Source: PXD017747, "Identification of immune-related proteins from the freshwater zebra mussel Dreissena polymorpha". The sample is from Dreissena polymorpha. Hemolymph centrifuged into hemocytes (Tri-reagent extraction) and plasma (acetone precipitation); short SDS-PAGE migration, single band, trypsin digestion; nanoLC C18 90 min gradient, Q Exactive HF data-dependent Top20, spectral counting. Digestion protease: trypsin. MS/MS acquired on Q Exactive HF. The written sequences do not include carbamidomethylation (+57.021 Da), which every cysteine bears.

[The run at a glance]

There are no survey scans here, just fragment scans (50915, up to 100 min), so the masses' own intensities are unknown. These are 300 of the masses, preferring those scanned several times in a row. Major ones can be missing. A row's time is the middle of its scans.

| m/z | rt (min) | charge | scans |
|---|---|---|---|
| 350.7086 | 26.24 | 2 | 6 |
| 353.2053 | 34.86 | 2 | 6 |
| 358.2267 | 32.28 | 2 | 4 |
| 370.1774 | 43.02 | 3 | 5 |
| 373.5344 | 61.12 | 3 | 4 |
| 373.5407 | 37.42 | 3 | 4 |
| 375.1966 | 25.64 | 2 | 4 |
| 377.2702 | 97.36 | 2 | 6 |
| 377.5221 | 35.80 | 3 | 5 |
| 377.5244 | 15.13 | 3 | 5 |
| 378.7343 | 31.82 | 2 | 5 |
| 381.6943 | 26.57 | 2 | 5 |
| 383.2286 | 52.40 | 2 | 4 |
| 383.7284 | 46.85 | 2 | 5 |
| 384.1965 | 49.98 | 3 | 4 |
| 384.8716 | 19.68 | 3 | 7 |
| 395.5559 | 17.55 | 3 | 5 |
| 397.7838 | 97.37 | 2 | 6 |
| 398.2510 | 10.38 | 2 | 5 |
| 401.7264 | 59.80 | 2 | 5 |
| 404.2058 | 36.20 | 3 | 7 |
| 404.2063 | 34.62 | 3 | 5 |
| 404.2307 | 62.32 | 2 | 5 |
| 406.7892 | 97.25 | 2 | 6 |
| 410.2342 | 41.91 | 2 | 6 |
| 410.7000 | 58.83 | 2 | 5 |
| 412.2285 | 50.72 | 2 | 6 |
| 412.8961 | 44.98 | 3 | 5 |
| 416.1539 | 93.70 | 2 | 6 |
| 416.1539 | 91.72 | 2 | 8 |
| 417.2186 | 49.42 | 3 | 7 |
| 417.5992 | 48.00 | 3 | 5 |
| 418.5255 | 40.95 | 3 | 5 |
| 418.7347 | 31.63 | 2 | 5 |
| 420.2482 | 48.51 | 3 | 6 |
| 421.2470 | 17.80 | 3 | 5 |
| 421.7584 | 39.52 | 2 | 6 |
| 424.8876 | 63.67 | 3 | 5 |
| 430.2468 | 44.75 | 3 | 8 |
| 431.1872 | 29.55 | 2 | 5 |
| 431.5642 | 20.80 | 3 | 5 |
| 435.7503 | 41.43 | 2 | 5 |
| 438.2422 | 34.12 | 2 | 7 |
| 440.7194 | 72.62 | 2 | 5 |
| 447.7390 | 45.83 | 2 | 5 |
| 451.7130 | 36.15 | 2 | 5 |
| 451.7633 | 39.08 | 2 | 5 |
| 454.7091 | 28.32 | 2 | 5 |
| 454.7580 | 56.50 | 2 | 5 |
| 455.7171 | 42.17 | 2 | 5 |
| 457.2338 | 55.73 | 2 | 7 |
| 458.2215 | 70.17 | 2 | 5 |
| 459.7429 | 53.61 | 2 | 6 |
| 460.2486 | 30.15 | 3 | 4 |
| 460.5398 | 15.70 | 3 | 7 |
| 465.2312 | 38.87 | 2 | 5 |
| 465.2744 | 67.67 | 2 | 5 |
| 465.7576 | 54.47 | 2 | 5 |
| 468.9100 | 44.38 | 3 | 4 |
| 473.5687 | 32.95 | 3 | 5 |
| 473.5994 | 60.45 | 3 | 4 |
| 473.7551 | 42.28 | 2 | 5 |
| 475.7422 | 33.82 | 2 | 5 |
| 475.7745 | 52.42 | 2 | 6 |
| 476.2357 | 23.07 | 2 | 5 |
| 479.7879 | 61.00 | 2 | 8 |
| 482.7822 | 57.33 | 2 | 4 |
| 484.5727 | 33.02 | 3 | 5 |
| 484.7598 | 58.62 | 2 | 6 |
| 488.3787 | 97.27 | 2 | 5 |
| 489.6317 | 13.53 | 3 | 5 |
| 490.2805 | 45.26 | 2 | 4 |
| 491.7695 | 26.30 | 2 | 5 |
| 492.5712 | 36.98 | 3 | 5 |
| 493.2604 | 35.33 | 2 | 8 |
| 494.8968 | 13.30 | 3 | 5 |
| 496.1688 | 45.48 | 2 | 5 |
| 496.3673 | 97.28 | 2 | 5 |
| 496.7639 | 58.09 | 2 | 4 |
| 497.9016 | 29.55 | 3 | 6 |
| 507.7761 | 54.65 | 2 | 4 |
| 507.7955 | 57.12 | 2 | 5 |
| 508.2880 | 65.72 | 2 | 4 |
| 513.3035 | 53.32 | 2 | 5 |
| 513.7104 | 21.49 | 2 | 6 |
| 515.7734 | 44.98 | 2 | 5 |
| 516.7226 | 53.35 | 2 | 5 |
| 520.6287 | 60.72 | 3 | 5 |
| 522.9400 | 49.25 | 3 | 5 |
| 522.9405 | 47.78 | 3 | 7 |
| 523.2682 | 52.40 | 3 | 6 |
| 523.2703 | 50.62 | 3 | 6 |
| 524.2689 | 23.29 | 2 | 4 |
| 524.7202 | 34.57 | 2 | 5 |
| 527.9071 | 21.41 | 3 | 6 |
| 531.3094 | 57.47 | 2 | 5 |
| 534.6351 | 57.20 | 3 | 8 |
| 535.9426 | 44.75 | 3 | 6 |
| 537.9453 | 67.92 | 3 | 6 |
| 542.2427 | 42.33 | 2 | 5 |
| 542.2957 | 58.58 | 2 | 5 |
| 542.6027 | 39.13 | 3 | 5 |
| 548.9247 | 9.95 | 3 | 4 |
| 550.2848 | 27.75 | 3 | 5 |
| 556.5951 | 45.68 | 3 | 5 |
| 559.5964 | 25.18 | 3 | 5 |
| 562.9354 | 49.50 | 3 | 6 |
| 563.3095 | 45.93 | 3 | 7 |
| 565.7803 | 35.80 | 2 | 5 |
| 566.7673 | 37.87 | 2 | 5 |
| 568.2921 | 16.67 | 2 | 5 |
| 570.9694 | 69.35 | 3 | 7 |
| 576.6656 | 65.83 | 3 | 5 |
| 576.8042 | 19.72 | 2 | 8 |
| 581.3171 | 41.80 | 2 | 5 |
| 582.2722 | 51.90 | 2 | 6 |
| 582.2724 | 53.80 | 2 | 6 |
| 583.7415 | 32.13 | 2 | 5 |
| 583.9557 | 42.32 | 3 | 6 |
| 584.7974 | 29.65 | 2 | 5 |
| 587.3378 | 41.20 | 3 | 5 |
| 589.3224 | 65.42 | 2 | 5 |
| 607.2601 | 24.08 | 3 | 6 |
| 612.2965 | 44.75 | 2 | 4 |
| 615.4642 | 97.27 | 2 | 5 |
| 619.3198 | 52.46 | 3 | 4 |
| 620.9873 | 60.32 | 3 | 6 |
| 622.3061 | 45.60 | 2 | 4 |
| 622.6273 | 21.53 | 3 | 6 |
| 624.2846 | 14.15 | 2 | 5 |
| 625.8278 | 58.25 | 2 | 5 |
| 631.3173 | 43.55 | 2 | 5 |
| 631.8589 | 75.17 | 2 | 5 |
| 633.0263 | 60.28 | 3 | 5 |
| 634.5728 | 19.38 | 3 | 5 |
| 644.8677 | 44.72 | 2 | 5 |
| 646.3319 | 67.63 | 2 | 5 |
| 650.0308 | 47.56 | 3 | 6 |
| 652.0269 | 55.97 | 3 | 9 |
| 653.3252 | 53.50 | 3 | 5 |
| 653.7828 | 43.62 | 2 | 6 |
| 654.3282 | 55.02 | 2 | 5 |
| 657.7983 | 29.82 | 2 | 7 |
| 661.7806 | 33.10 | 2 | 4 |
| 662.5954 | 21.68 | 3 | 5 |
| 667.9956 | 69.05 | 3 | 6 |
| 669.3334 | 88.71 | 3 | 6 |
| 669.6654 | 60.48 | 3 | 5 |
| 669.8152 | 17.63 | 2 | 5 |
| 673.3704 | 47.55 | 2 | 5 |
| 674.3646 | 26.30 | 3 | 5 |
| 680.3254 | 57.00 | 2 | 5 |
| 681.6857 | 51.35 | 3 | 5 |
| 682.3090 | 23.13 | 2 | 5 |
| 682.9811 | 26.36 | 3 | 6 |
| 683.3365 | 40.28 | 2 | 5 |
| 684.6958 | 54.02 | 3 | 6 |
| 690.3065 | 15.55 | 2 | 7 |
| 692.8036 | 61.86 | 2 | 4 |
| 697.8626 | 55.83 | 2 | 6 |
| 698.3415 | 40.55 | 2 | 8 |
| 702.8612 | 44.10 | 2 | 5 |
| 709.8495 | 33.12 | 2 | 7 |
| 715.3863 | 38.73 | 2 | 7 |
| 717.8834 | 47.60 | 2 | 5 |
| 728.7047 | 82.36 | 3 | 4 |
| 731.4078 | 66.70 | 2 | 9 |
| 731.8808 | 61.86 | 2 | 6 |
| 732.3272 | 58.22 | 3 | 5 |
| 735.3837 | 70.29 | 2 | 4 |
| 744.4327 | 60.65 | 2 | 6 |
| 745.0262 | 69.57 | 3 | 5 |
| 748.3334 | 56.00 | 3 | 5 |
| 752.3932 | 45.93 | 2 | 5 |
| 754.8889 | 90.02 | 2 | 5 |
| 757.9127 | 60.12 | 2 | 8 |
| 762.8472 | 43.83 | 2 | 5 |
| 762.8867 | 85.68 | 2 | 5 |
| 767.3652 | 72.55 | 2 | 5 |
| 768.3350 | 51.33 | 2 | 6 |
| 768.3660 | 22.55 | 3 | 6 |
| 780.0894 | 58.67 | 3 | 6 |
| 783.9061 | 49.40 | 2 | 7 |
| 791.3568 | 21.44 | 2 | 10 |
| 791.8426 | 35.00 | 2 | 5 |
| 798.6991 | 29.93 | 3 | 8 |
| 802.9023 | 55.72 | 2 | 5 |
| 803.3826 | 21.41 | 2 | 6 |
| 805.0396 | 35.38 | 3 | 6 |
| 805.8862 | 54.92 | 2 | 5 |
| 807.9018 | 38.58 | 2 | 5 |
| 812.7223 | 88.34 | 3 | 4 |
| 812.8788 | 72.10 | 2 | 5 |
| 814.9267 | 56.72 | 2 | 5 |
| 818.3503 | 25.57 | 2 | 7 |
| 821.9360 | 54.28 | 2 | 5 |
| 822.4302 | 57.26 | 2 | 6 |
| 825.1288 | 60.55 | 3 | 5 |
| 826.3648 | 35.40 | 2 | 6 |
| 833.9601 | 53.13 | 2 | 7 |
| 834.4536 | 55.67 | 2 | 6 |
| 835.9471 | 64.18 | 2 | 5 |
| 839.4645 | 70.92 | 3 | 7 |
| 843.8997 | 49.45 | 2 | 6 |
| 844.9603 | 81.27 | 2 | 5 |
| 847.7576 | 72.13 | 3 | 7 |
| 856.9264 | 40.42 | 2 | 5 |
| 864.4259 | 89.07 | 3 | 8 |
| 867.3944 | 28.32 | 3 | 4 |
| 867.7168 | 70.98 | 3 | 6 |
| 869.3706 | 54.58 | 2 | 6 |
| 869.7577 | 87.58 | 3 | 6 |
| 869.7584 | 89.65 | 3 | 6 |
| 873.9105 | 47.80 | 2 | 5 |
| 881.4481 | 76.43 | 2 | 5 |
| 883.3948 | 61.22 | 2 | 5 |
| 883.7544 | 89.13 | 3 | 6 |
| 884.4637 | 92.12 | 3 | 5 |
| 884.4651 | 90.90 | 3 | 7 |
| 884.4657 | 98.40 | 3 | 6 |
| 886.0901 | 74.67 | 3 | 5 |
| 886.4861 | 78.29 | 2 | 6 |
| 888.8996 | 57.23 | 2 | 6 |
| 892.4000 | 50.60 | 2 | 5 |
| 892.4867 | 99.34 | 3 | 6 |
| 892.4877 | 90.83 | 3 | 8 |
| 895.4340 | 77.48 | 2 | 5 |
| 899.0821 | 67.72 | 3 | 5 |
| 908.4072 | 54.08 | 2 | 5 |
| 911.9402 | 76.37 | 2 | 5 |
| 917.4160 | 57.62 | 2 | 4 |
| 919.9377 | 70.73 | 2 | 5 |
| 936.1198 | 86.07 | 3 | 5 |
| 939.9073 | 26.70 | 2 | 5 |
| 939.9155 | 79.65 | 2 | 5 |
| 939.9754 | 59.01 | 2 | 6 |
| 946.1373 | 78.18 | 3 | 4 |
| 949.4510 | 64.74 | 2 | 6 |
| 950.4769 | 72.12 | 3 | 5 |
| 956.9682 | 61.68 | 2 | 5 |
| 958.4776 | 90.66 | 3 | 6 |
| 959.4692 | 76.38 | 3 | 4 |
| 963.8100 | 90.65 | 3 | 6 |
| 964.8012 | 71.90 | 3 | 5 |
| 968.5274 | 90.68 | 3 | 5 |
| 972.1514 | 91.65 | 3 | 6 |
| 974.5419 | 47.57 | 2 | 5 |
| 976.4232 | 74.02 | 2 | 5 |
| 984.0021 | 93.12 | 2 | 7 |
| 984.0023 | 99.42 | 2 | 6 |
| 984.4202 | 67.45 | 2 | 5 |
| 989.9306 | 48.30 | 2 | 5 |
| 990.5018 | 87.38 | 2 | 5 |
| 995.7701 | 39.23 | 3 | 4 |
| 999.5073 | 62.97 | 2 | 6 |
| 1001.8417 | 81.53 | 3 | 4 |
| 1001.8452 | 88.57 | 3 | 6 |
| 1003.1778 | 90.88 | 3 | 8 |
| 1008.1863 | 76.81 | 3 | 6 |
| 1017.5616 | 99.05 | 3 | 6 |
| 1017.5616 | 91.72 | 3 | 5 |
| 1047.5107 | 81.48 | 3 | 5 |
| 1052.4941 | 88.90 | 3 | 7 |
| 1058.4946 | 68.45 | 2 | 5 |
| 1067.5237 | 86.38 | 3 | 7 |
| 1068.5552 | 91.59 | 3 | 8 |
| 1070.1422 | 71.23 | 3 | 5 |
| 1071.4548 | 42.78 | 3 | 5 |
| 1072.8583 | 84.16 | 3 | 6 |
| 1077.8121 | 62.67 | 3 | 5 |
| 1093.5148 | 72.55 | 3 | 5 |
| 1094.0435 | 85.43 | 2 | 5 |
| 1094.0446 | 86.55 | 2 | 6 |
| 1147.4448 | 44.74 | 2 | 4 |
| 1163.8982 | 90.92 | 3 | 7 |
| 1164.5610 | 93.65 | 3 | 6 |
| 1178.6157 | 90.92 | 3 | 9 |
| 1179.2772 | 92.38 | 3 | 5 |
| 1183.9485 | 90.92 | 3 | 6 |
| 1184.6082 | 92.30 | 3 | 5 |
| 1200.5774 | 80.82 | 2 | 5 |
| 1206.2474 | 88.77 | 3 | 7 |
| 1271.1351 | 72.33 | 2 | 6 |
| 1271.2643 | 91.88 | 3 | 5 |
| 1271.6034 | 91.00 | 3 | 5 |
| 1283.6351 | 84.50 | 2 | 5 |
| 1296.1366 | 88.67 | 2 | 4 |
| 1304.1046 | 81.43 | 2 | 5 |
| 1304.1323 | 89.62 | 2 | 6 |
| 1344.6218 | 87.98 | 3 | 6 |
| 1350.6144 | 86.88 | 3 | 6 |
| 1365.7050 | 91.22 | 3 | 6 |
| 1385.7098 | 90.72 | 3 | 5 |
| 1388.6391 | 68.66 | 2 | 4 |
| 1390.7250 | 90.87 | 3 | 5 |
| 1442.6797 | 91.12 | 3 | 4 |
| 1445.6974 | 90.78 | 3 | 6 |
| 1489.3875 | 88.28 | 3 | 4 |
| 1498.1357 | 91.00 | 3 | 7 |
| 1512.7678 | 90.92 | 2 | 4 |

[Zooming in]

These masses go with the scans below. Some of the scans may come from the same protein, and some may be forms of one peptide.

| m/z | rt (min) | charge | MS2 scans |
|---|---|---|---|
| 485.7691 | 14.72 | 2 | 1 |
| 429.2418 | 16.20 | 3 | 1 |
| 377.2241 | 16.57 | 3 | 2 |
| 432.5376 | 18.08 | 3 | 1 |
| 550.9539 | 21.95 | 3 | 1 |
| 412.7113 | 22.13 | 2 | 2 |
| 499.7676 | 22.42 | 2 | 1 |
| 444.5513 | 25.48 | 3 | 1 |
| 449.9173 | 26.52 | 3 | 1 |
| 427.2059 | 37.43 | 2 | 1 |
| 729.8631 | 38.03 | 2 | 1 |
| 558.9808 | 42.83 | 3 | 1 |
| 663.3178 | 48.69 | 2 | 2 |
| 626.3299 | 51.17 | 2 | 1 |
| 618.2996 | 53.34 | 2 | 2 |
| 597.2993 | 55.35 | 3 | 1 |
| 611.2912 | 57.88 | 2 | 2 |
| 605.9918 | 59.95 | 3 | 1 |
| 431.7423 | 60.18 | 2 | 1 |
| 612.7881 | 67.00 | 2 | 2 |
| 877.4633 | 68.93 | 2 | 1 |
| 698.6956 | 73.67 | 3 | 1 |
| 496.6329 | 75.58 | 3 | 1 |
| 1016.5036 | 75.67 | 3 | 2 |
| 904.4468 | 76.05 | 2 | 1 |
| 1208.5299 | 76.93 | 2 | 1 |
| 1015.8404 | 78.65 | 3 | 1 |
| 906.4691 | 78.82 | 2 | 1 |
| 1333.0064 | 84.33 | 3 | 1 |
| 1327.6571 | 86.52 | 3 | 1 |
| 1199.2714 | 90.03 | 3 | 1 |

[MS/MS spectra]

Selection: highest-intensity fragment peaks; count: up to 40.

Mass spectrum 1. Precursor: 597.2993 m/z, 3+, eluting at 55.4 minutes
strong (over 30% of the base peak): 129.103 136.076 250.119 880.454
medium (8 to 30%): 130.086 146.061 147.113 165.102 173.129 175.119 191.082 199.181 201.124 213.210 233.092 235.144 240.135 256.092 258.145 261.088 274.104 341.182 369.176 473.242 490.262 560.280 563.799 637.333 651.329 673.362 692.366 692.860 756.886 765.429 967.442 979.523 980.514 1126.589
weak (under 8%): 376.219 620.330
First choice: NYEGSIFVDKFNTGAK - 99%
From: Vitellinogen open beta-sheet domain-containing protein (DPMN_057004, A0A9D4CVN4)
Marked peaks:
y1-H2O: 129.103
y1-NH3: 130.086
imm(Y): 136.076
y1: 147.113
y2-NH3: 201.124
a2: 250.119
internal-EGS-H2O: 256.092
y3-NH3: 258.145
b2-NH3: 261.088
internal-EGS: 274.104
y4: 376.219
y5: 490.262
y10²⁺: 563.799
y6: 637.333
y13²⁺: 692.366
y14²⁺: 756.886
y7: 765.429
y8: 880.454
y9: 979.523
y10: 1126.589

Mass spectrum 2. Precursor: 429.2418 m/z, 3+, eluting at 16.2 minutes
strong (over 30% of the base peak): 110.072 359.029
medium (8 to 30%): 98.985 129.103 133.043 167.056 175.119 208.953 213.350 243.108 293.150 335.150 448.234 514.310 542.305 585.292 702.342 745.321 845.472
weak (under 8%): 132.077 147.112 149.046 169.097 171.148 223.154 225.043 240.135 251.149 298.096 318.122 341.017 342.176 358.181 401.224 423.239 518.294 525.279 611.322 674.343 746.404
First choice: VNQVVVEKENK - 90%
From: Sushi domain-containing protein (DPMN_061126, A0A9D4HI63)
Marked peaks:
y1-H2O: 129.103
y1: 147.112
b3: 342.176
y7²⁺: 423.239
y4: 518.294
y6: 746.404
y7: 845.472

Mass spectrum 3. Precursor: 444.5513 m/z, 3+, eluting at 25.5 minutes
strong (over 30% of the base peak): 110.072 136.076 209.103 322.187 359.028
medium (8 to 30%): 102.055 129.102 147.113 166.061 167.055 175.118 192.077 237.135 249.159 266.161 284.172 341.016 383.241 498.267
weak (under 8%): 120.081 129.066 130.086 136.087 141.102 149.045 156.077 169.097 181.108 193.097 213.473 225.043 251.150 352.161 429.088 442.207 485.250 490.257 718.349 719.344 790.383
First choice: AHLYEGYDVHK - 99%
From: Purine nucleoside phosphorylase (DPMN_126390, A0A9D4JY33)
Marked peaks:
imm(E): 102.055
imm(H): 110.072
y1-H2O: 129.102
y1-NH3: 130.086
imm(Y): 136.076
y1: 147.113
a2: 181.108
b2: 209.103
internal-VH: 237.135
internal-HL: 251.150
y2-H2O: 266.161
y2: 284.172
b3: 322.187
internal-DVH: 352.161
y3: 383.241
b4: 485.250
y4: 498.267
y6: 718.349

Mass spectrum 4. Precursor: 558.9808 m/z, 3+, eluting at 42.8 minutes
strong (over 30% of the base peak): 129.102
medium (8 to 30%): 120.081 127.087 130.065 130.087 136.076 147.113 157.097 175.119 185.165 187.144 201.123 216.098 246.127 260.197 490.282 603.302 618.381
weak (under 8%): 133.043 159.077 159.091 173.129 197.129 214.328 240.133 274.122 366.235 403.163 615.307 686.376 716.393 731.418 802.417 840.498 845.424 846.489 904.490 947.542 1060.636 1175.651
First choice: GVSQKDITDLKETLK - 99%
From: Uncharacterized protein (DPMN_063415, A0A9D4HL40)
Marked peaks:
a2: 129.102
y1-NH3: 130.087
y1: 147.113
b2: 157.097
internal-SQ: 216.098
y2: 260.197
y6²⁺: 366.235
y4: 490.282
b6: 615.307
y5: 618.381
y7: 846.489
y8: 947.542
y9: 1060.636
y10: 1175.651

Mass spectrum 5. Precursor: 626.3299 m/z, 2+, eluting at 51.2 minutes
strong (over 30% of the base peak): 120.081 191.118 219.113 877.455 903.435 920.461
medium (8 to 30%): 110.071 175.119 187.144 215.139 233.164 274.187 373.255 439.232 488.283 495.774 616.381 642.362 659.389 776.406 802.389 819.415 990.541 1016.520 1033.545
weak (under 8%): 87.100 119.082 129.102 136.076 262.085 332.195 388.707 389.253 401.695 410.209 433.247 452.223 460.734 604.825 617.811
First choice: AFITCK(+43.01)DVVR - 90%
From: Uncharacterized protein (DPMN_006176, A0A9D4RXI0)
Marked peaks:
imm(F): 120.081
y1: 175.119
internal-IT-CO: 187.144
a2: 191.118
internal-IT: 215.139
b2: 219.113
internal-TC: 262.085
y2: 274.187
b3: 332.195
y3: 373.255
y6-NH3²⁺: 401.695
y6²⁺: 410.209
b4: 433.247
y7-NH3²⁺: 452.223
y7²⁺: 460.734
y4: 488.283
precursor-NH3²⁺: 617.811
y5-NH3: 642.362
y5: 659.389
y6-NH3: 802.389
y6: 819.415
y7-NH3: 903.435
y7: 920.461
y8-NH3: 1016.520
y8: 1033.545

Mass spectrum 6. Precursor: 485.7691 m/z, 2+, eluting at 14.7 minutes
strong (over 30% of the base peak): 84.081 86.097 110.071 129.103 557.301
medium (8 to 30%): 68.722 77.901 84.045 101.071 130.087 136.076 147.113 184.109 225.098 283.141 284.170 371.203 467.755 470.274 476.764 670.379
First choice: QTALSVSHK - 99%
From: VWFD domain-containing protein (DPMN_057009, A0A9D4HU52)
Marked peaks:
imm(Q-NH3): 84.045
imm(K-NH3): 84.081
imm(L/I): 86.097
a1: 101.071
imm(H): 110.071
y1-H2O: 129.103
y1-NH3: 130.087
y1: 147.113
internal-SH: 225.098
b3-H2O: 283.141
y2: 284.170
y3: 371.203
y4: 470.274
precursor-H2O²⁺: 476.764
y5: 557.301
y6: 670.379

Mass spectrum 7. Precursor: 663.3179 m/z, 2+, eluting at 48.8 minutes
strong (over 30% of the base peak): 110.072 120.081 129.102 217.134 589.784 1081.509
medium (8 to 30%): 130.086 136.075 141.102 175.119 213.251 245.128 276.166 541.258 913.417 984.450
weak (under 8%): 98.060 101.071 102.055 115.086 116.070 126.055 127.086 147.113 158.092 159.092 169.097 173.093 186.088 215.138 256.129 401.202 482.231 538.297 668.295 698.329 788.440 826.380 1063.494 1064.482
First choice: FPPASQCYSLR - 99%
From: Purine nucleoside phosphorylase (DPMN_126390, A0A9D4JY33)
Marked peaks:
imm(Q): 101.071
imm(F): 120.081
imm(Y): 136.075
internal-PA-CO: 141.102
y1-NH3: 158.092
internal-PA: 169.097
y1: 175.119
a2: 217.134
b2: 245.128
internal-PAS: 256.129
y4: 538.297
y9²⁺: 541.258
y10²⁺: 589.784
y5: 698.329
y6: 826.380
y7: 913.417
y8: 984.450
y9-H2O: 1063.494
y9-NH3: 1064.482
y9: 1081.509

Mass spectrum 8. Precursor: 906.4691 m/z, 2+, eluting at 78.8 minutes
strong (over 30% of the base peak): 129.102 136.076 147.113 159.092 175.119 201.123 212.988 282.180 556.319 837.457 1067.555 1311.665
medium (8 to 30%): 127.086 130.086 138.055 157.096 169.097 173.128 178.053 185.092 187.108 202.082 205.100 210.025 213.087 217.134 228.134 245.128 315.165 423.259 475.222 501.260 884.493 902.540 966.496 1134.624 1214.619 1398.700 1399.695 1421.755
First choice: VSLNSPFTEPMSVYLK - 99%
From: VWFD domain-containing protein (DPMN_057009, A0A9D4HU52)
Marked peaks:
y1-H2O: 129.102
y1-NH3: 130.086
imm(Y): 136.076
y1: 147.113
internal-SP-CO: 157.096
b2-H2O: 169.097
internal-SL-CO: 173.128
internal-SP: 185.092
b2: 187.108
internal-SL: 201.123
internal-NS: 202.082
internal-PF-CO: 217.134
internal-LN: 228.134
internal-PF: 245.128
b3-H2O: 282.180
internal-SLN: 315.165
y3: 423.259
internal-PFTE: 475.222
b5: 501.260
y7: 837.457
y8: 966.496
y9: 1067.555
y10: 1214.619
y11: 1311.665
y12: 1398.700
y12 iso1: 1399.695

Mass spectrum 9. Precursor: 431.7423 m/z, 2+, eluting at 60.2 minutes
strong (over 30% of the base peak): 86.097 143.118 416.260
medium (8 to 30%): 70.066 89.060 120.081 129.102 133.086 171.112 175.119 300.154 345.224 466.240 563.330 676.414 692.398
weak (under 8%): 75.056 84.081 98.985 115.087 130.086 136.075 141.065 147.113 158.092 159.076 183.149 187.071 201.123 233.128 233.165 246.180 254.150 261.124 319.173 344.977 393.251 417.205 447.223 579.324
First choice: ADLFAGIR - 99%
From: VWFD domain-containing protein (DPMN_057009, A0A9D4HU52)
Marked peaks:
imm(L/I): 86.097
imm(F): 120.081
internal-GI-CO: 143.118
y1-NH3: 158.092
a2: 159.076
internal-GI: 171.112
y1: 175.119
b2: 187.071
b3: 300.154
y3: 345.224
y4: 416.260
b4: 447.223
y5: 563.330
y6: 676.414

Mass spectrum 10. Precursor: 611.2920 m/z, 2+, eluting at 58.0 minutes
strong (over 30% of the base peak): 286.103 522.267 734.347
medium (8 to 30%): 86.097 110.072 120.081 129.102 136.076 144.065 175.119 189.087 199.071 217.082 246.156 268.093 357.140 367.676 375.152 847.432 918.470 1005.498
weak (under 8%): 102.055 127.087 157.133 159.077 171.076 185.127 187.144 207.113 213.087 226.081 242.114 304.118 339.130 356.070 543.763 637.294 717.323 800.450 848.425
First choice: DTSALPDFEAR - 99%
From: C-type lectin domain-containing protein (DPMN_100975, A0A9D4LGP6)
Marked peaks:
imm(L/I): 86.097
imm(E): 102.055
imm(F): 120.081
internal-AL-CO: 157.133
internal-SA: 159.077
y1: 175.119
internal-AL: 185.127
a2: 189.087
b2-H2O: 199.071
internal-PD: 213.087
b2: 217.082
y2: 246.156
b3-H2O: 286.103
b3: 304.118
b4-H2O: 357.140
y6²⁺: 367.676
b4: 375.152
y4: 522.267
y5: 637.294
y6-NH3: 717.323
y6: 734.347
y7: 847.432
y8: 918.470
y9: 1005.498

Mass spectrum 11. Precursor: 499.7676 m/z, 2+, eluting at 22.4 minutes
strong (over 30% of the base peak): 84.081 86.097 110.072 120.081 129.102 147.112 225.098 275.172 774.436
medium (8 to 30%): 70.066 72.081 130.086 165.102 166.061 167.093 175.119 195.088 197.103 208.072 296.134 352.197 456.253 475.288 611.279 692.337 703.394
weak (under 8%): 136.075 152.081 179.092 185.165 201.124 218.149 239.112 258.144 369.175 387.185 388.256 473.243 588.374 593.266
First choice: SHADLSIGAK - 99%
From: VWFD domain-containing protein (DPMN_057009, A0A9D4HU52)
Marked peaks:
imm(K-NH3): 84.081
imm(L/I): 86.097
imm(H): 110.072
y1-H2O: 129.102
y1-NH3: 130.086
y1: 147.112
a2: 197.103
y2-NH3: 201.124
y2: 218.149
b2: 225.098
y3-NH3: 258.144
y3: 275.172
b3: 296.134
y7²⁺: 352.197
internal-ADLS: 387.185
y4: 388.256
y9²⁺: 456.253
y5: 475.288
y6: 588.374
b6-H2O: 593.266
b6: 611.279
y7: 703.394
y8: 774.436

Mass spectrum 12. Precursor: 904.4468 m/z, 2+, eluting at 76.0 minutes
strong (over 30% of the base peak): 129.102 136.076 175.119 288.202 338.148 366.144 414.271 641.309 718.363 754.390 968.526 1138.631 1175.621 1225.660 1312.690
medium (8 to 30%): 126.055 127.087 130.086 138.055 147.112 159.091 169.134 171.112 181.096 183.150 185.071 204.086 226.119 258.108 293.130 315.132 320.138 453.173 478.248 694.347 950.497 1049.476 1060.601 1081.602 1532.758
First choice: SSTGYSSGLTLIYMTAR - 99%
From: VWFD domain-containing protein (DPMN_057009, A0A9D4HU52)
Marked peaks:
imm(Y): 136.076
internal-GL: 171.112
y1: 175.119
b3-H2O: 258.108
b4-H2O: 315.132
y4: 478.248
y5: 641.309
y6: 754.390
y8-H2O: 950.497
y8: 968.526
y9: 1081.602
y10: 1138.631
y11: 1225.660
y12: 1312.690
y14: 1532.758

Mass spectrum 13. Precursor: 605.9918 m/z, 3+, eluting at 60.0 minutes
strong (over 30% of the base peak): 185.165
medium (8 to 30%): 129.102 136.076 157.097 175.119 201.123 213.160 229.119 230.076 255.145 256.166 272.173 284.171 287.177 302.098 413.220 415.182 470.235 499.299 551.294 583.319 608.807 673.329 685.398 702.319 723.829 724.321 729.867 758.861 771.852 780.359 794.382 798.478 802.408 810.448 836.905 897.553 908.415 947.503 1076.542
First choice: VILDADLEHNILGEHK - 99%
From: VWFD domain-containing protein (DPMN_057009, A0A9D4HU52)
Marked peaks:
y1-H2O: 129.102
a2: 185.165
b2: 213.160
y2: 284.171
internal-DAD: 302.098
y3: 413.220
internal-LDAD: 415.182
y4: 470.235
y5: 583.319
b11-NH3²⁺: 608.807
y14²⁺: 802.408
y7: 810.448
y8: 947.503
y9: 1076.542

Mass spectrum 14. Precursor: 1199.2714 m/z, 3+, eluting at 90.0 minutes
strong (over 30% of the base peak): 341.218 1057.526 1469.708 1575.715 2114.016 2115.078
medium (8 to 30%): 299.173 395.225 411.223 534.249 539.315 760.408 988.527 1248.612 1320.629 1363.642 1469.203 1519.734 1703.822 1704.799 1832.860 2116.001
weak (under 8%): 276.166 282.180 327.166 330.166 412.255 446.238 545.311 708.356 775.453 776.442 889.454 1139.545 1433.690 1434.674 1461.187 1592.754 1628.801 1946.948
First choice: LNLAFVANLFN(+0.98)TYPALEKPDDMEVELIEETR - 45% / LNLAFVANLFNTYPALEKPDDMEVELIEETR at M+1 - 30% / none of these - 25%
The 1 Da shift has two readings: isotope or deamidation.
From: Uncharacterized protein (DPMN_006176, A0A9D4RXI0), if the peptide is right
Marked peaks (best match):
y2: 276.166
internal-PAL: 282.180
internal-NLA: 299.173
b3: 341.218
b4-NH3: 395.225
internal-PALE: 411.223
b4: 412.255
internal-NLAF: 446.238
y4: 534.249
internal-PALEK: 539.315
y6: 760.408
y7: 889.454
y8: 988.527
y18²⁺: 1057.526
y10: 1248.612
y22²⁺: 1320.629
y11: 1363.642
y25-NH3²⁺: 1461.187
y25²⁺: 1469.708
y13: 1575.715
y27²⁺: 1592.754
y14: 1703.822
y15: 1832.860
y18: 2114.016

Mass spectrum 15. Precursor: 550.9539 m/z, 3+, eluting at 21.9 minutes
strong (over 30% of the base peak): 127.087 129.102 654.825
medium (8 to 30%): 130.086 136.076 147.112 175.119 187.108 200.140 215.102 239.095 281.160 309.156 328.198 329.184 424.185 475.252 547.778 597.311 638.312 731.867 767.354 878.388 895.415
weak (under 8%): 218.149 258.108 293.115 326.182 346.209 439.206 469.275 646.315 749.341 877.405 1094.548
First choice: no confident match

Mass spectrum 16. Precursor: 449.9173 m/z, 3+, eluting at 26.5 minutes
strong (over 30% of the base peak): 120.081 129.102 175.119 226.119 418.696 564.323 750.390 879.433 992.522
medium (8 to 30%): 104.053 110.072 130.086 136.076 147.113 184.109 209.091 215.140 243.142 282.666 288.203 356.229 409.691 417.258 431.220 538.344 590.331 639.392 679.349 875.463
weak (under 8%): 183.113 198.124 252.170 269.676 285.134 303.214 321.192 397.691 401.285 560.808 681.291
First choice: INKLEADFNKR - 99%
From: C-type lectin domain-containing protein (DPMN_100975, A0A9D4LGP6)
Marked peaks:
imm(F): 120.081
y1: 175.119
y4²⁺: 282.666
y2: 303.214
b3: 356.229
y3: 417.258
y7-H2O²⁺: 431.220
y9²⁺: 560.808
y4: 564.323
y5: 679.349
y6: 750.390
y7: 879.433
y8: 992.522

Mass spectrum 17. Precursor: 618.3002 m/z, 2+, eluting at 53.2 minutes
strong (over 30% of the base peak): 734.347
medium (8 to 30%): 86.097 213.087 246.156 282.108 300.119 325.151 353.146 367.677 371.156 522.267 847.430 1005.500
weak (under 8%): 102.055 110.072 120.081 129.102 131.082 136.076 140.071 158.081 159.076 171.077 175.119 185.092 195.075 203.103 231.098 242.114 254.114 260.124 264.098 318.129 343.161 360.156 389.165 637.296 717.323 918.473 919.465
First choice: not identified

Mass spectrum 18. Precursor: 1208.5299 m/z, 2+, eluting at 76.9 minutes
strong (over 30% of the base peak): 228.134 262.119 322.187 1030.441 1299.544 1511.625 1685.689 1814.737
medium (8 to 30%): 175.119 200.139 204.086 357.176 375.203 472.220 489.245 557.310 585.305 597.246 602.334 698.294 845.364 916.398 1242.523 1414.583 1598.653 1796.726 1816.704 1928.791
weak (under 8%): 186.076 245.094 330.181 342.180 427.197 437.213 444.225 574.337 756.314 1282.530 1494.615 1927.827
First choice: FNINIESSPDGPDNAFTCDFR - 99%
From: Galectin (DPMN_130760, A0A9D4H5P5)
Marked peaks:
y1: 175.119
internal-NI-CO: 200.139
internal-NI: 228.134
b2-NH3: 245.094
b2: 262.119
y2: 322.187
internal-NIN: 342.180
internal-NIE: 357.176
b3: 375.203
y3: 437.213
b4-NH3: 472.220
b4: 489.245
a5: 574.337
b5-NH3: 585.305
y4: 597.246
b5: 602.334
y5: 698.294
y13²⁺: 756.314
y6: 845.364
y7: 916.398
y8: 1030.441
y10: 1242.523
y11: 1299.544
y12: 1414.583
y13: 1511.625
y14: 1598.653
y15: 1685.689
y16-H2O: 1796.726
y16: 1814.737
y17: 1927.827

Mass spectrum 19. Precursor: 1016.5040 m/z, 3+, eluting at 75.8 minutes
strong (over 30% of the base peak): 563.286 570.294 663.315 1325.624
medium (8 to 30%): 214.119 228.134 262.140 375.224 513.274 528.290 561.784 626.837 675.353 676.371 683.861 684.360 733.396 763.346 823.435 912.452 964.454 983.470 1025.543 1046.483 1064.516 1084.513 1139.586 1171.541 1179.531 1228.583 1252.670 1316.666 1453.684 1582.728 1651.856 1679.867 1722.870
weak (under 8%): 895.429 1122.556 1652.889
First choice: no peptide assigned

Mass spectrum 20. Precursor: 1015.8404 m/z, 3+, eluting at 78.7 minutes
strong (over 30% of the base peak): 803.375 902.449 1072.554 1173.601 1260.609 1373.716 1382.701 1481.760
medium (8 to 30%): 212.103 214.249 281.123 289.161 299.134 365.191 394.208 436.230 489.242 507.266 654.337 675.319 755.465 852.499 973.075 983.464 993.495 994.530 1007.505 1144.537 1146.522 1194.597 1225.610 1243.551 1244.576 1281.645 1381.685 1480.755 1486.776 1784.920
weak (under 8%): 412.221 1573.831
First choice: NLHAAFTNNYNPNSILSTGIVQWAENR at M+1 - 98%
From: VWFD domain-containing protein (DPMN_057009, A0A9D4HU52)
Marked peaks:
internal-NP: 212.103
internal-PNS-H2O: 281.123
y2: 289.161
internal-PNS: 299.134
b3: 365.191
internal-PNSI: 412.221
b4: 436.230
y4: 489.242
b5: 507.266
b6: 654.337
y5: 675.319
y6: 803.375
y7: 902.449
b9: 983.464
y9: 1072.554
b10: 1146.522
y10: 1173.601
b11-NH3: 1243.551
y12: 1373.716
y13: 1486.776
y14: 1573.831
y16: 1784.920

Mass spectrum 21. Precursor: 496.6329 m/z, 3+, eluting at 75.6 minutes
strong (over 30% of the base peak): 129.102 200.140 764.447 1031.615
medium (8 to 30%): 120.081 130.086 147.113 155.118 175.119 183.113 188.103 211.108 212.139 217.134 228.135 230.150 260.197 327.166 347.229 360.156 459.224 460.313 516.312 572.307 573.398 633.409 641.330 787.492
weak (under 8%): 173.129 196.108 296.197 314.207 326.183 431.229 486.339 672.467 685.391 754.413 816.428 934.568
First choice: LNTKPFDVLLSLK - 99%
From: VWFD domain-containing protein (DPMN_057009, A0A9D4HU52)
Marked peaks:
imm(F): 120.081
y1-H2O: 129.102
y1-NH3: 130.086
y1: 147.113
a2: 200.140
b2-NH3: 211.108
internal-TK-H2O: 212.139
b2: 228.135
internal-TK: 230.150
y2: 260.197
internal-LLS-H2O: 296.197
internal-LLS: 314.207
y3: 347.229
internal-PFD: 360.156
internal-PFDV: 459.224
y4: 460.313
y9²⁺: 516.312
internal-PFDVL: 572.307
y5: 573.398
y6: 672.467
internal-PFDVLL: 685.391
y7: 787.492
b7: 816.428
y8: 934.568
y9: 1031.615

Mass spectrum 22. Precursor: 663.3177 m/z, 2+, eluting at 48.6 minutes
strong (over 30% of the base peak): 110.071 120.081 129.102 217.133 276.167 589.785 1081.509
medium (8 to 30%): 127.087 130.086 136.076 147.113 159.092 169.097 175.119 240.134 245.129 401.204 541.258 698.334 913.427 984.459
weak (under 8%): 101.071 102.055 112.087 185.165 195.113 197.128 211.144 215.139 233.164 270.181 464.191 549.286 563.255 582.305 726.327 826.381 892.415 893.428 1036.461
The same precursor as scan 7 and at about the same time. Shared peaks include that scan's y1, y5, y6, y7, y8, y9, y9²⁺ and y10²⁺.
First choice: FPPASQCYSLR - 99%
From: Purine nucleoside phosphorylase (DPMN_126390, A0A9D4JY33)
Marked peaks:
imm(Q): 101.071
imm(R-NH3): 112.087
imm(F): 120.081
imm(Y): 136.076
internal-PA: 169.097
y1: 175.119
internal-PP: 195.113
a2: 217.133
b2: 245.129
y9²⁺: 541.258
y10²⁺: 589.785
y5: 698.334
y6: 826.381
y7: 913.427
y8: 984.459
y9: 1081.509

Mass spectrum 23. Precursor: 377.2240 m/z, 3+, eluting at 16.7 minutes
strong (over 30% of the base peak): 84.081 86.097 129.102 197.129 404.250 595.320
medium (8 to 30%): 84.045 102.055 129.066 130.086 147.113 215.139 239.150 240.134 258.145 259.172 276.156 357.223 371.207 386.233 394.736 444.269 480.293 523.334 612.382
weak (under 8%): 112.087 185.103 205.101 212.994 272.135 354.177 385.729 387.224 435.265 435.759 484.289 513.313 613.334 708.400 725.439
First choice: EIVRDIKEK - 90%
From: Actin (DPMN_090958, A0A9D4QYS5)
Marked peaks:
imm(E-H2O): 84.045
imm(K-NH3): 84.081
imm(L/I): 86.097
a1: 102.055
imm(R-NH3): 112.087
y1-H2O: 129.102
y1-NH3: 130.086
y1: 147.113
a2: 215.139
y2-H2O: 258.145
y4²⁺: 259.172
internal-RD: 272.135
y2: 276.156
internal-VRD: 371.207
y6-H2O²⁺: 385.729
y3-NH3: 387.224
y6²⁺: 394.736
y3: 404.250
y7-H2O²⁺: 435.265
y7-NH3²⁺: 435.759
y7²⁺: 444.269
b4-H2O: 480.293
internal-IVRD: 484.289
internal-RDIK: 513.313
b5-H2O: 595.320
b5: 613.334
b6-H2O: 708.400

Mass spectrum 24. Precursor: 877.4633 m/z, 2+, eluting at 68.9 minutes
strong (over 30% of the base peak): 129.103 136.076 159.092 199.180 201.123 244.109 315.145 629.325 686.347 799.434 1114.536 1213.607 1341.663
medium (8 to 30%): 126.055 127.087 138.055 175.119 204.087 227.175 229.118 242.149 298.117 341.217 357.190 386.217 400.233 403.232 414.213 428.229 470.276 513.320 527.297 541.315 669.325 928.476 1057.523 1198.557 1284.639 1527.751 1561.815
First choice: IIWGAVGEEIGPENAAK - 99%
From: VWFD domain-containing protein (DPMN_057009, A0A9D4HU52)
Marked peaks:
y1-H2O: 129.103
imm(W): 159.092
a2: 199.180
y2-NH3: 201.123
b2: 227.175
internal-WG: 244.109
internal-WGA: 315.145
internal-IWG: 357.190
y4: 403.232
internal-WGAV: 414.213
internal-IWGA: 428.229
b4: 470.276
a5: 513.320
b5: 541.315
y6: 629.325
y7-NH3: 669.325
y7: 686.347
y8: 799.434
y9: 928.476
y10: 1057.523
y11: 1114.536
y12: 1213.607
y13: 1284.639
y14: 1341.663
y15: 1527.751

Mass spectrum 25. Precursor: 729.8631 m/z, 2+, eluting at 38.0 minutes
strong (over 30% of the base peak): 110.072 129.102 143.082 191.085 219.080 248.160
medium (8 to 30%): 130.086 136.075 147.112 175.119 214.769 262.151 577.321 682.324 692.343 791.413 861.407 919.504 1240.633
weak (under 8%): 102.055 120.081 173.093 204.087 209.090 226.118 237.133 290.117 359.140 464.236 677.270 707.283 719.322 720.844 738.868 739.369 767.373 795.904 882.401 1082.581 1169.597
First choice: SMASYKVDISE(+14.02)SK - 55% / none of these - 45%
From: C-type lectin domain-containing protein (DPMN_100975, A0A9D4LGP6), if the peptide is right
Marked peaks:
y1-H2O: 129.102
y1-NH3: 130.086
imm(Y): 136.075
y1: 147.112
a2: 191.085
b2: 219.080
b3: 290.117
b4-H2O: 359.140
y4: 464.236
y5: 577.321
y6: 692.343
precursor-H2O²⁺: 720.844
b7: 767.373
y7: 791.413
b8: 882.401
y8: 919.504
y9: 1082.581
y10: 1169.597
y11: 1240.633

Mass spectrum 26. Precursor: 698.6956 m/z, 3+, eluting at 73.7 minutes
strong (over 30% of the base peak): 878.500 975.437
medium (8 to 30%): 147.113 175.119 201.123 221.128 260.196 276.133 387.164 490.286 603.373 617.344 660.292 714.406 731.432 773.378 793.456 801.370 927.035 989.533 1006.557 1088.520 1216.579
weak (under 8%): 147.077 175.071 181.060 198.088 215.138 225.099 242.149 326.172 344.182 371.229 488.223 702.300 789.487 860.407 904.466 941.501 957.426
First choice: SSVDRDISDIQFQITEIK - 99%
From: Uncharacterized protein (DPMN_063415, A0A9D4HL40)
Marked peaks:
a2: 147.077
y1: 147.113
b2: 175.071
internal-IS: 201.123
internal-IT: 215.138
internal-IQ: 242.149
y2: 260.196
internal-QF: 276.133
internal-ITE-H2O: 326.172
internal-ITE: 344.182
y3-H2O: 371.229
internal-DRD: 387.164
b9²⁺: 488.223
y4: 490.286
y5: 603.373
b6: 660.292
y6-NH3: 714.406
y6: 731.432
b7: 773.378
b8: 860.407
y7: 878.500
b9-H2O: 957.426
b9: 975.437
y8-NH3: 989.533
y8: 1006.557
b10: 1088.520
b11: 1216.579

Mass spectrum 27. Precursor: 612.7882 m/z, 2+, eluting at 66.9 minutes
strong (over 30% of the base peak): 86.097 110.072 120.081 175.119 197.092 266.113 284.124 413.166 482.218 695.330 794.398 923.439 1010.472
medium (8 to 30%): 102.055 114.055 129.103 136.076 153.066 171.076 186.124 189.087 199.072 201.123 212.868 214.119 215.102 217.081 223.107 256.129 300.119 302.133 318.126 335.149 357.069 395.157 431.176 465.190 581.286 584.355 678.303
First choice: (+42.01)-ATSEVNVFCR - 99%
From: Purine nucleoside phosphorylase (DPMN_126390, A0A9D4JY33)
Marked peaks:
imm(E): 102.055
b1: 114.055
imm(F): 120.081
internal-TS-H2O: 171.076
y1: 175.119
internal-VN-CO: 186.124
internal-TS: 189.087
b2-H2O: 197.092
internal-SE-H2O: 199.072
internal-VN: 214.119
b2: 215.102
internal-SE: 217.081
b3-H2O: 284.124
b3: 302.133
y2-NH3: 318.126
y2: 335.149
b4-H2O: 413.166
b4: 431.176
y3-NH3: 465.190
y3: 482.218
y4: 581.286
y5-NH3: 678.303
y5: 695.330
y6: 794.398
y7: 923.439
y8: 1010.472

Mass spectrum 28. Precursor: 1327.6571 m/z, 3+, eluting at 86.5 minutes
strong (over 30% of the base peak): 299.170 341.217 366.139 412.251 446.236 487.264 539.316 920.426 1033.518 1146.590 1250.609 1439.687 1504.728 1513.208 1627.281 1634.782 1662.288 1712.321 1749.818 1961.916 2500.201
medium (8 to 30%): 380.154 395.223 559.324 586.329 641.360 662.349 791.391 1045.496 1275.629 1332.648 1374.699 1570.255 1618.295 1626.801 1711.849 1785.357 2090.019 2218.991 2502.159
First choice: LNLAFVANLFNTYPALEKPDDMEVELIEETREEK - 90%
From: Uncharacterized protein (DPMN_006176, A0A9D4RXI0)
Marked peaks:
internal-NLA: 299.170
b3: 341.217
b4-NH3: 395.223
b4: 412.251
internal-NLAF: 446.236
internal-PALEK: 539.316
b5: 559.324
b6-NH3: 641.360
y5: 662.349
y6: 791.391
y7: 920.426
y8: 1033.518
y17²⁺: 1045.496
y9: 1146.590
y21²⁺: 1250.609
y10: 1275.629
y11: 1374.699
y24²⁺: 1439.687
y25-NH3²⁺: 1504.728
y25²⁺: 1513.208
y27-NH3²⁺: 1618.295
y27²⁺: 1626.801
y13: 1634.782
y28²⁺: 1662.288
y29²⁺: 1711.849
y14: 1749.818
y30²⁺: 1785.357
y16: 1961.916
y17: 2090.019
y21: 2500.201

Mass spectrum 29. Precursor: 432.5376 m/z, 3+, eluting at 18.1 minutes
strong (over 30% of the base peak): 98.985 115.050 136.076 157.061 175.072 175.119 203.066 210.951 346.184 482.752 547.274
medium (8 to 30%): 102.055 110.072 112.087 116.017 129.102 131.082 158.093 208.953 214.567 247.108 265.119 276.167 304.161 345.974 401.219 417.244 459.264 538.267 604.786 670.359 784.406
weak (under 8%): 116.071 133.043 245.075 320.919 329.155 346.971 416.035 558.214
First choice: SDEYNNRIER - 99%
From: VWFD domain-containing protein (DPMN_057009, A0A9D4HU52)
Marked peaks:
imm(E): 102.055
imm(R-NH3): 112.087
imm(Y): 136.076
y1-NH3: 158.093
a2: 175.072
y1: 175.119
b2: 203.066
internal-DE: 245.075
y2: 304.161
y6²⁺: 401.219
y3: 417.244
y7²⁺: 482.752
y8-H2O²⁺: 538.267
y8²⁺: 547.274
y9²⁺: 604.786
y5-NH3: 670.359
y6-NH3: 784.406

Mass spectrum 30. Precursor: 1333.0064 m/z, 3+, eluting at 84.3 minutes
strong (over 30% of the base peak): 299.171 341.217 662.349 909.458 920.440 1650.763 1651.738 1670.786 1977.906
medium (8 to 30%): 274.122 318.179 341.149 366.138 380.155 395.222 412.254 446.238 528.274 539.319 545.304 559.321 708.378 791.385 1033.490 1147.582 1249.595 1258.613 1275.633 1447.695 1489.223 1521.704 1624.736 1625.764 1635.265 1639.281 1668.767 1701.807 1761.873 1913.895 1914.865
First choice: LNLAFVANLFNTYPALEKPDDM(+15.99)EVELIEETREEK - 40% / none of these - 60%
From: Uncharacterized protein (DPMN_006176, A0A9D4RXI0), if the peptide is right
Marked peaks:
internal-NLA: 299.171
internal-AFV: 318.179
b3: 341.217
b4-NH3: 395.222
b4: 412.254
internal-NLAF: 446.238
internal-PALEK: 539.319
b5: 559.321
y5: 662.349
y6: 791.385
y7: 920.440
y21-H2O²⁺: 1249.595
y21²⁺: 1258.613
y10: 1275.633
y24²⁺: 1447.695
y27-H2O²⁺: 1625.764
y13: 1650.763
y14-CH4SO: 1701.807
y16-CH4SO: 1913.895
y16: 1977.906

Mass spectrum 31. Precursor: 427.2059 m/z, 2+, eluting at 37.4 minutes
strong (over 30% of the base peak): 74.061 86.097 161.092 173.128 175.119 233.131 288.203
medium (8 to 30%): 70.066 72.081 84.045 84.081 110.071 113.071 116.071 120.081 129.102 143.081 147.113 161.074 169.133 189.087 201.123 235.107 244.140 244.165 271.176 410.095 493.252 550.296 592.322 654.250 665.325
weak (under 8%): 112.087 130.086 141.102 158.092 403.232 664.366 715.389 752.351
First choice: TSDFDIR - 99%
From: VWFD domain-containing protein (DPMN_057009, A0A9D4HU52)
Marked peaks:
a1: 74.061
imm(L/I): 86.097
imm(R-NH3): 112.087
imm(F): 120.081
y1-NH3: 158.092
a2: 161.092
y1: 175.119
b2: 189.087
y2-NH3: 271.176
y2: 288.203
y3: 403.232
y4: 550.296
y5: 665.325
y6: 752.351

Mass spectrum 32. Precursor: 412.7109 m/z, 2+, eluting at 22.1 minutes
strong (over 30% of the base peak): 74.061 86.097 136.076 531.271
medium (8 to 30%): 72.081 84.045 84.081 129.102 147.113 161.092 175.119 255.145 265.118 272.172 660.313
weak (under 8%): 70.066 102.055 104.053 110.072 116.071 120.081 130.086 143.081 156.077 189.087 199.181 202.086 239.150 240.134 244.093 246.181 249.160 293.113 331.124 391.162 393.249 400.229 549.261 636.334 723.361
First choice: TSNEFVK - 99%
From: Uncharacterized protein (DPMN_063415, A0A9D4HL40)
Marked peaks:
imm(V): 72.081
a1: 74.061
imm(E-H2O): 84.045
imm(K-NH3): 84.081
imm(E): 102.055
imm(F): 120.081
y1-H2O: 129.102
y1-NH3: 130.086
y1: 147.113
a2: 161.092
b2: 189.087
y2: 246.181
internal-SNE: 331.124
internal-NEF: 391.162
y3: 393.249
y5: 636.334
y6: 723.361

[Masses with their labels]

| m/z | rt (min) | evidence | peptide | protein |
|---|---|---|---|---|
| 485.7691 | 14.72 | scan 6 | QTALSVSHK | VWFD domain-containing protein (A0A9D4HU52) |
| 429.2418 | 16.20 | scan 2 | VNQVVVEKENK | Sushi domain-containing protein (A0A9D4HI63) |
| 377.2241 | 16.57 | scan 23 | EIVRDIKEK | Actin (A0A9D4QYS5) |
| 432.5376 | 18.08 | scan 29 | SDEYNNRIER | VWFD domain-containing protein (A0A9D4HU52) |
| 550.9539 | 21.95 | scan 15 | not assigned | - |
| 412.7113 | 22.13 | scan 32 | TSNEFVK | Uncharacterized protein (A0A9D4HL40) |
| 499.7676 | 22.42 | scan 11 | SHADLSIGAK | VWFD domain-containing protein (A0A9D4HU52) |
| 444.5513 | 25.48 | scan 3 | AHLYEGYDVHK | Purine nucleoside phosphorylase (A0A9D4JY33) |
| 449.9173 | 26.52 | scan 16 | INKLEADFNKR | C-type lectin domain-containing protein (A0A9D4LGP6) |
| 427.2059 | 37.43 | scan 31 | TSDFDIR | VWFD domain-containing protein (A0A9D4HU52) |
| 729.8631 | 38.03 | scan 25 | SMASYKVDISE(+14.02)SK (uncertain) | C-type lectin domain-containing protein (A0A9D4LGP6), if the peptide is right |
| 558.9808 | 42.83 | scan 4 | GVSQKDITDLKETLK | Uncharacterized protein (A0A9D4HL40) |
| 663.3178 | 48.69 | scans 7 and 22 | FPPASQCYSLR | Purine nucleoside phosphorylase (A0A9D4JY33) |
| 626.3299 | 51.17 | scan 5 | AFITCK(+43.01)DVVR | Uncharacterized protein (A0A9D4RXI0) |
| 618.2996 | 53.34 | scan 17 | not assigned | - |
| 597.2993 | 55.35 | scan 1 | NYEGSIFVDKFNTGAK | Vitellinogen open beta-sheet domain-containing protein (A0A9D4CVN4) |
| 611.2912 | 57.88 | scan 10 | DTSALPDFEAR | C-type lectin domain-containing protein (A0A9D4LGP6) |
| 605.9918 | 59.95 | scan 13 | VILDADLEHNILGEHK | VWFD domain-containing protein (A0A9D4HU52) |
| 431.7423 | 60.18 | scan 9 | ADLFAGIR | VWFD domain-containing protein (A0A9D4HU52) |
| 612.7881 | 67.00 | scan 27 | (+42.01)-ATSEVNVFCR | Purine nucleoside phosphorylase (A0A9D4JY33) |
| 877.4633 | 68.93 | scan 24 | IIWGAVGEEIGPENAAK | VWFD domain-containing protein (A0A9D4HU52) |
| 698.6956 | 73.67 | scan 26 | SSVDRDISDIQFQITEIK | Uncharacterized protein (A0A9D4HL40) |
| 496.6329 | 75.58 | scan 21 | LNTKPFDVLLSLK | VWFD domain-containing protein (A0A9D4HU52) |
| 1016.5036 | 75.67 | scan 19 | not assigned | - |
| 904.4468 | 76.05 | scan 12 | SSTGYSSGLTLIYMTAR | VWFD domain-containing protein (A0A9D4HU52) |
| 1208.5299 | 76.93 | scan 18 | FNINIESSPDGPDNAFTCDFR | Galectin (A0A9D4H5P5) |
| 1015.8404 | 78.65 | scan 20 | NLHAAFTNNYNPNSILSTGIVQWAENR at M+1 | VWFD domain-containing protein (A0A9D4HU52) |
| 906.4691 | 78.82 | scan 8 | VSLNSPFTEPMSVYLK | VWFD domain-containing protein (A0A9D4HU52) |
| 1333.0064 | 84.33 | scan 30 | LNLAFVANLFNTYPALEKPDDM(+15.99)EVELIEETREEK (only a guess) | Uncharacterized protein (A0A9D4RXI0), if the peptide is right |
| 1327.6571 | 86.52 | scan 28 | LNLAFVANLFNTYPALEKPDDMEVELIEETREEK | Uncharacterized protein (A0A9D4RXI0) |
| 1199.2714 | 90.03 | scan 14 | LNLAFVANLFN(+0.98)TYPALEKPDDMEVELIEETR (only a guess) | Uncharacterized protein (A0A9D4RXI0), if the peptide is right |

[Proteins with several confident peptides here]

- Scans 3, 7, 22 and 27: 3 peptides of Purine nucleoside phosphorylase (DPMN_126390, A0A9D4JY33). These scans cover residues 2-11, 113-123 and 187-197 of its 310 residues.
- Scans 4, 26 and 32: 3 peptides of Uncharacterized protein (DPMN_063415, A0A9D4HL40). These scans cover residues 40-57, 89-103 and 129-135 of its 260 residues.
- Scans 5 and 28: 2 peptides of Uncharacterized protein (DPMN_006176, A0A9D4RXI0). These scans cover residues 12-21 and 26-59 of its 77 residues. Scans 14 and 30 may belong here too.
- Scans 6, 8, 9, 11, 12, 13, 20, 21, 24, 29 and 31: 11 peptides of VWFD domain-containing protein (DPMN_057009, A0A9D4HU52). These scans cover residues 1163-1175, 1284-1299, 1309-1325, 2220-2246, 2281-2289, 2307-2322, 2563-2579, 2725-2734, 2753-2769 and 2834-2841 of its 3158 residues.
- Scans 10 and 16: 2 peptides of C-type lectin domain-containing protein (DPMN_100975, A0A9D4LGP6). These scans cover residues 323-344 of its 485 residues. Scan 25 may belong here too.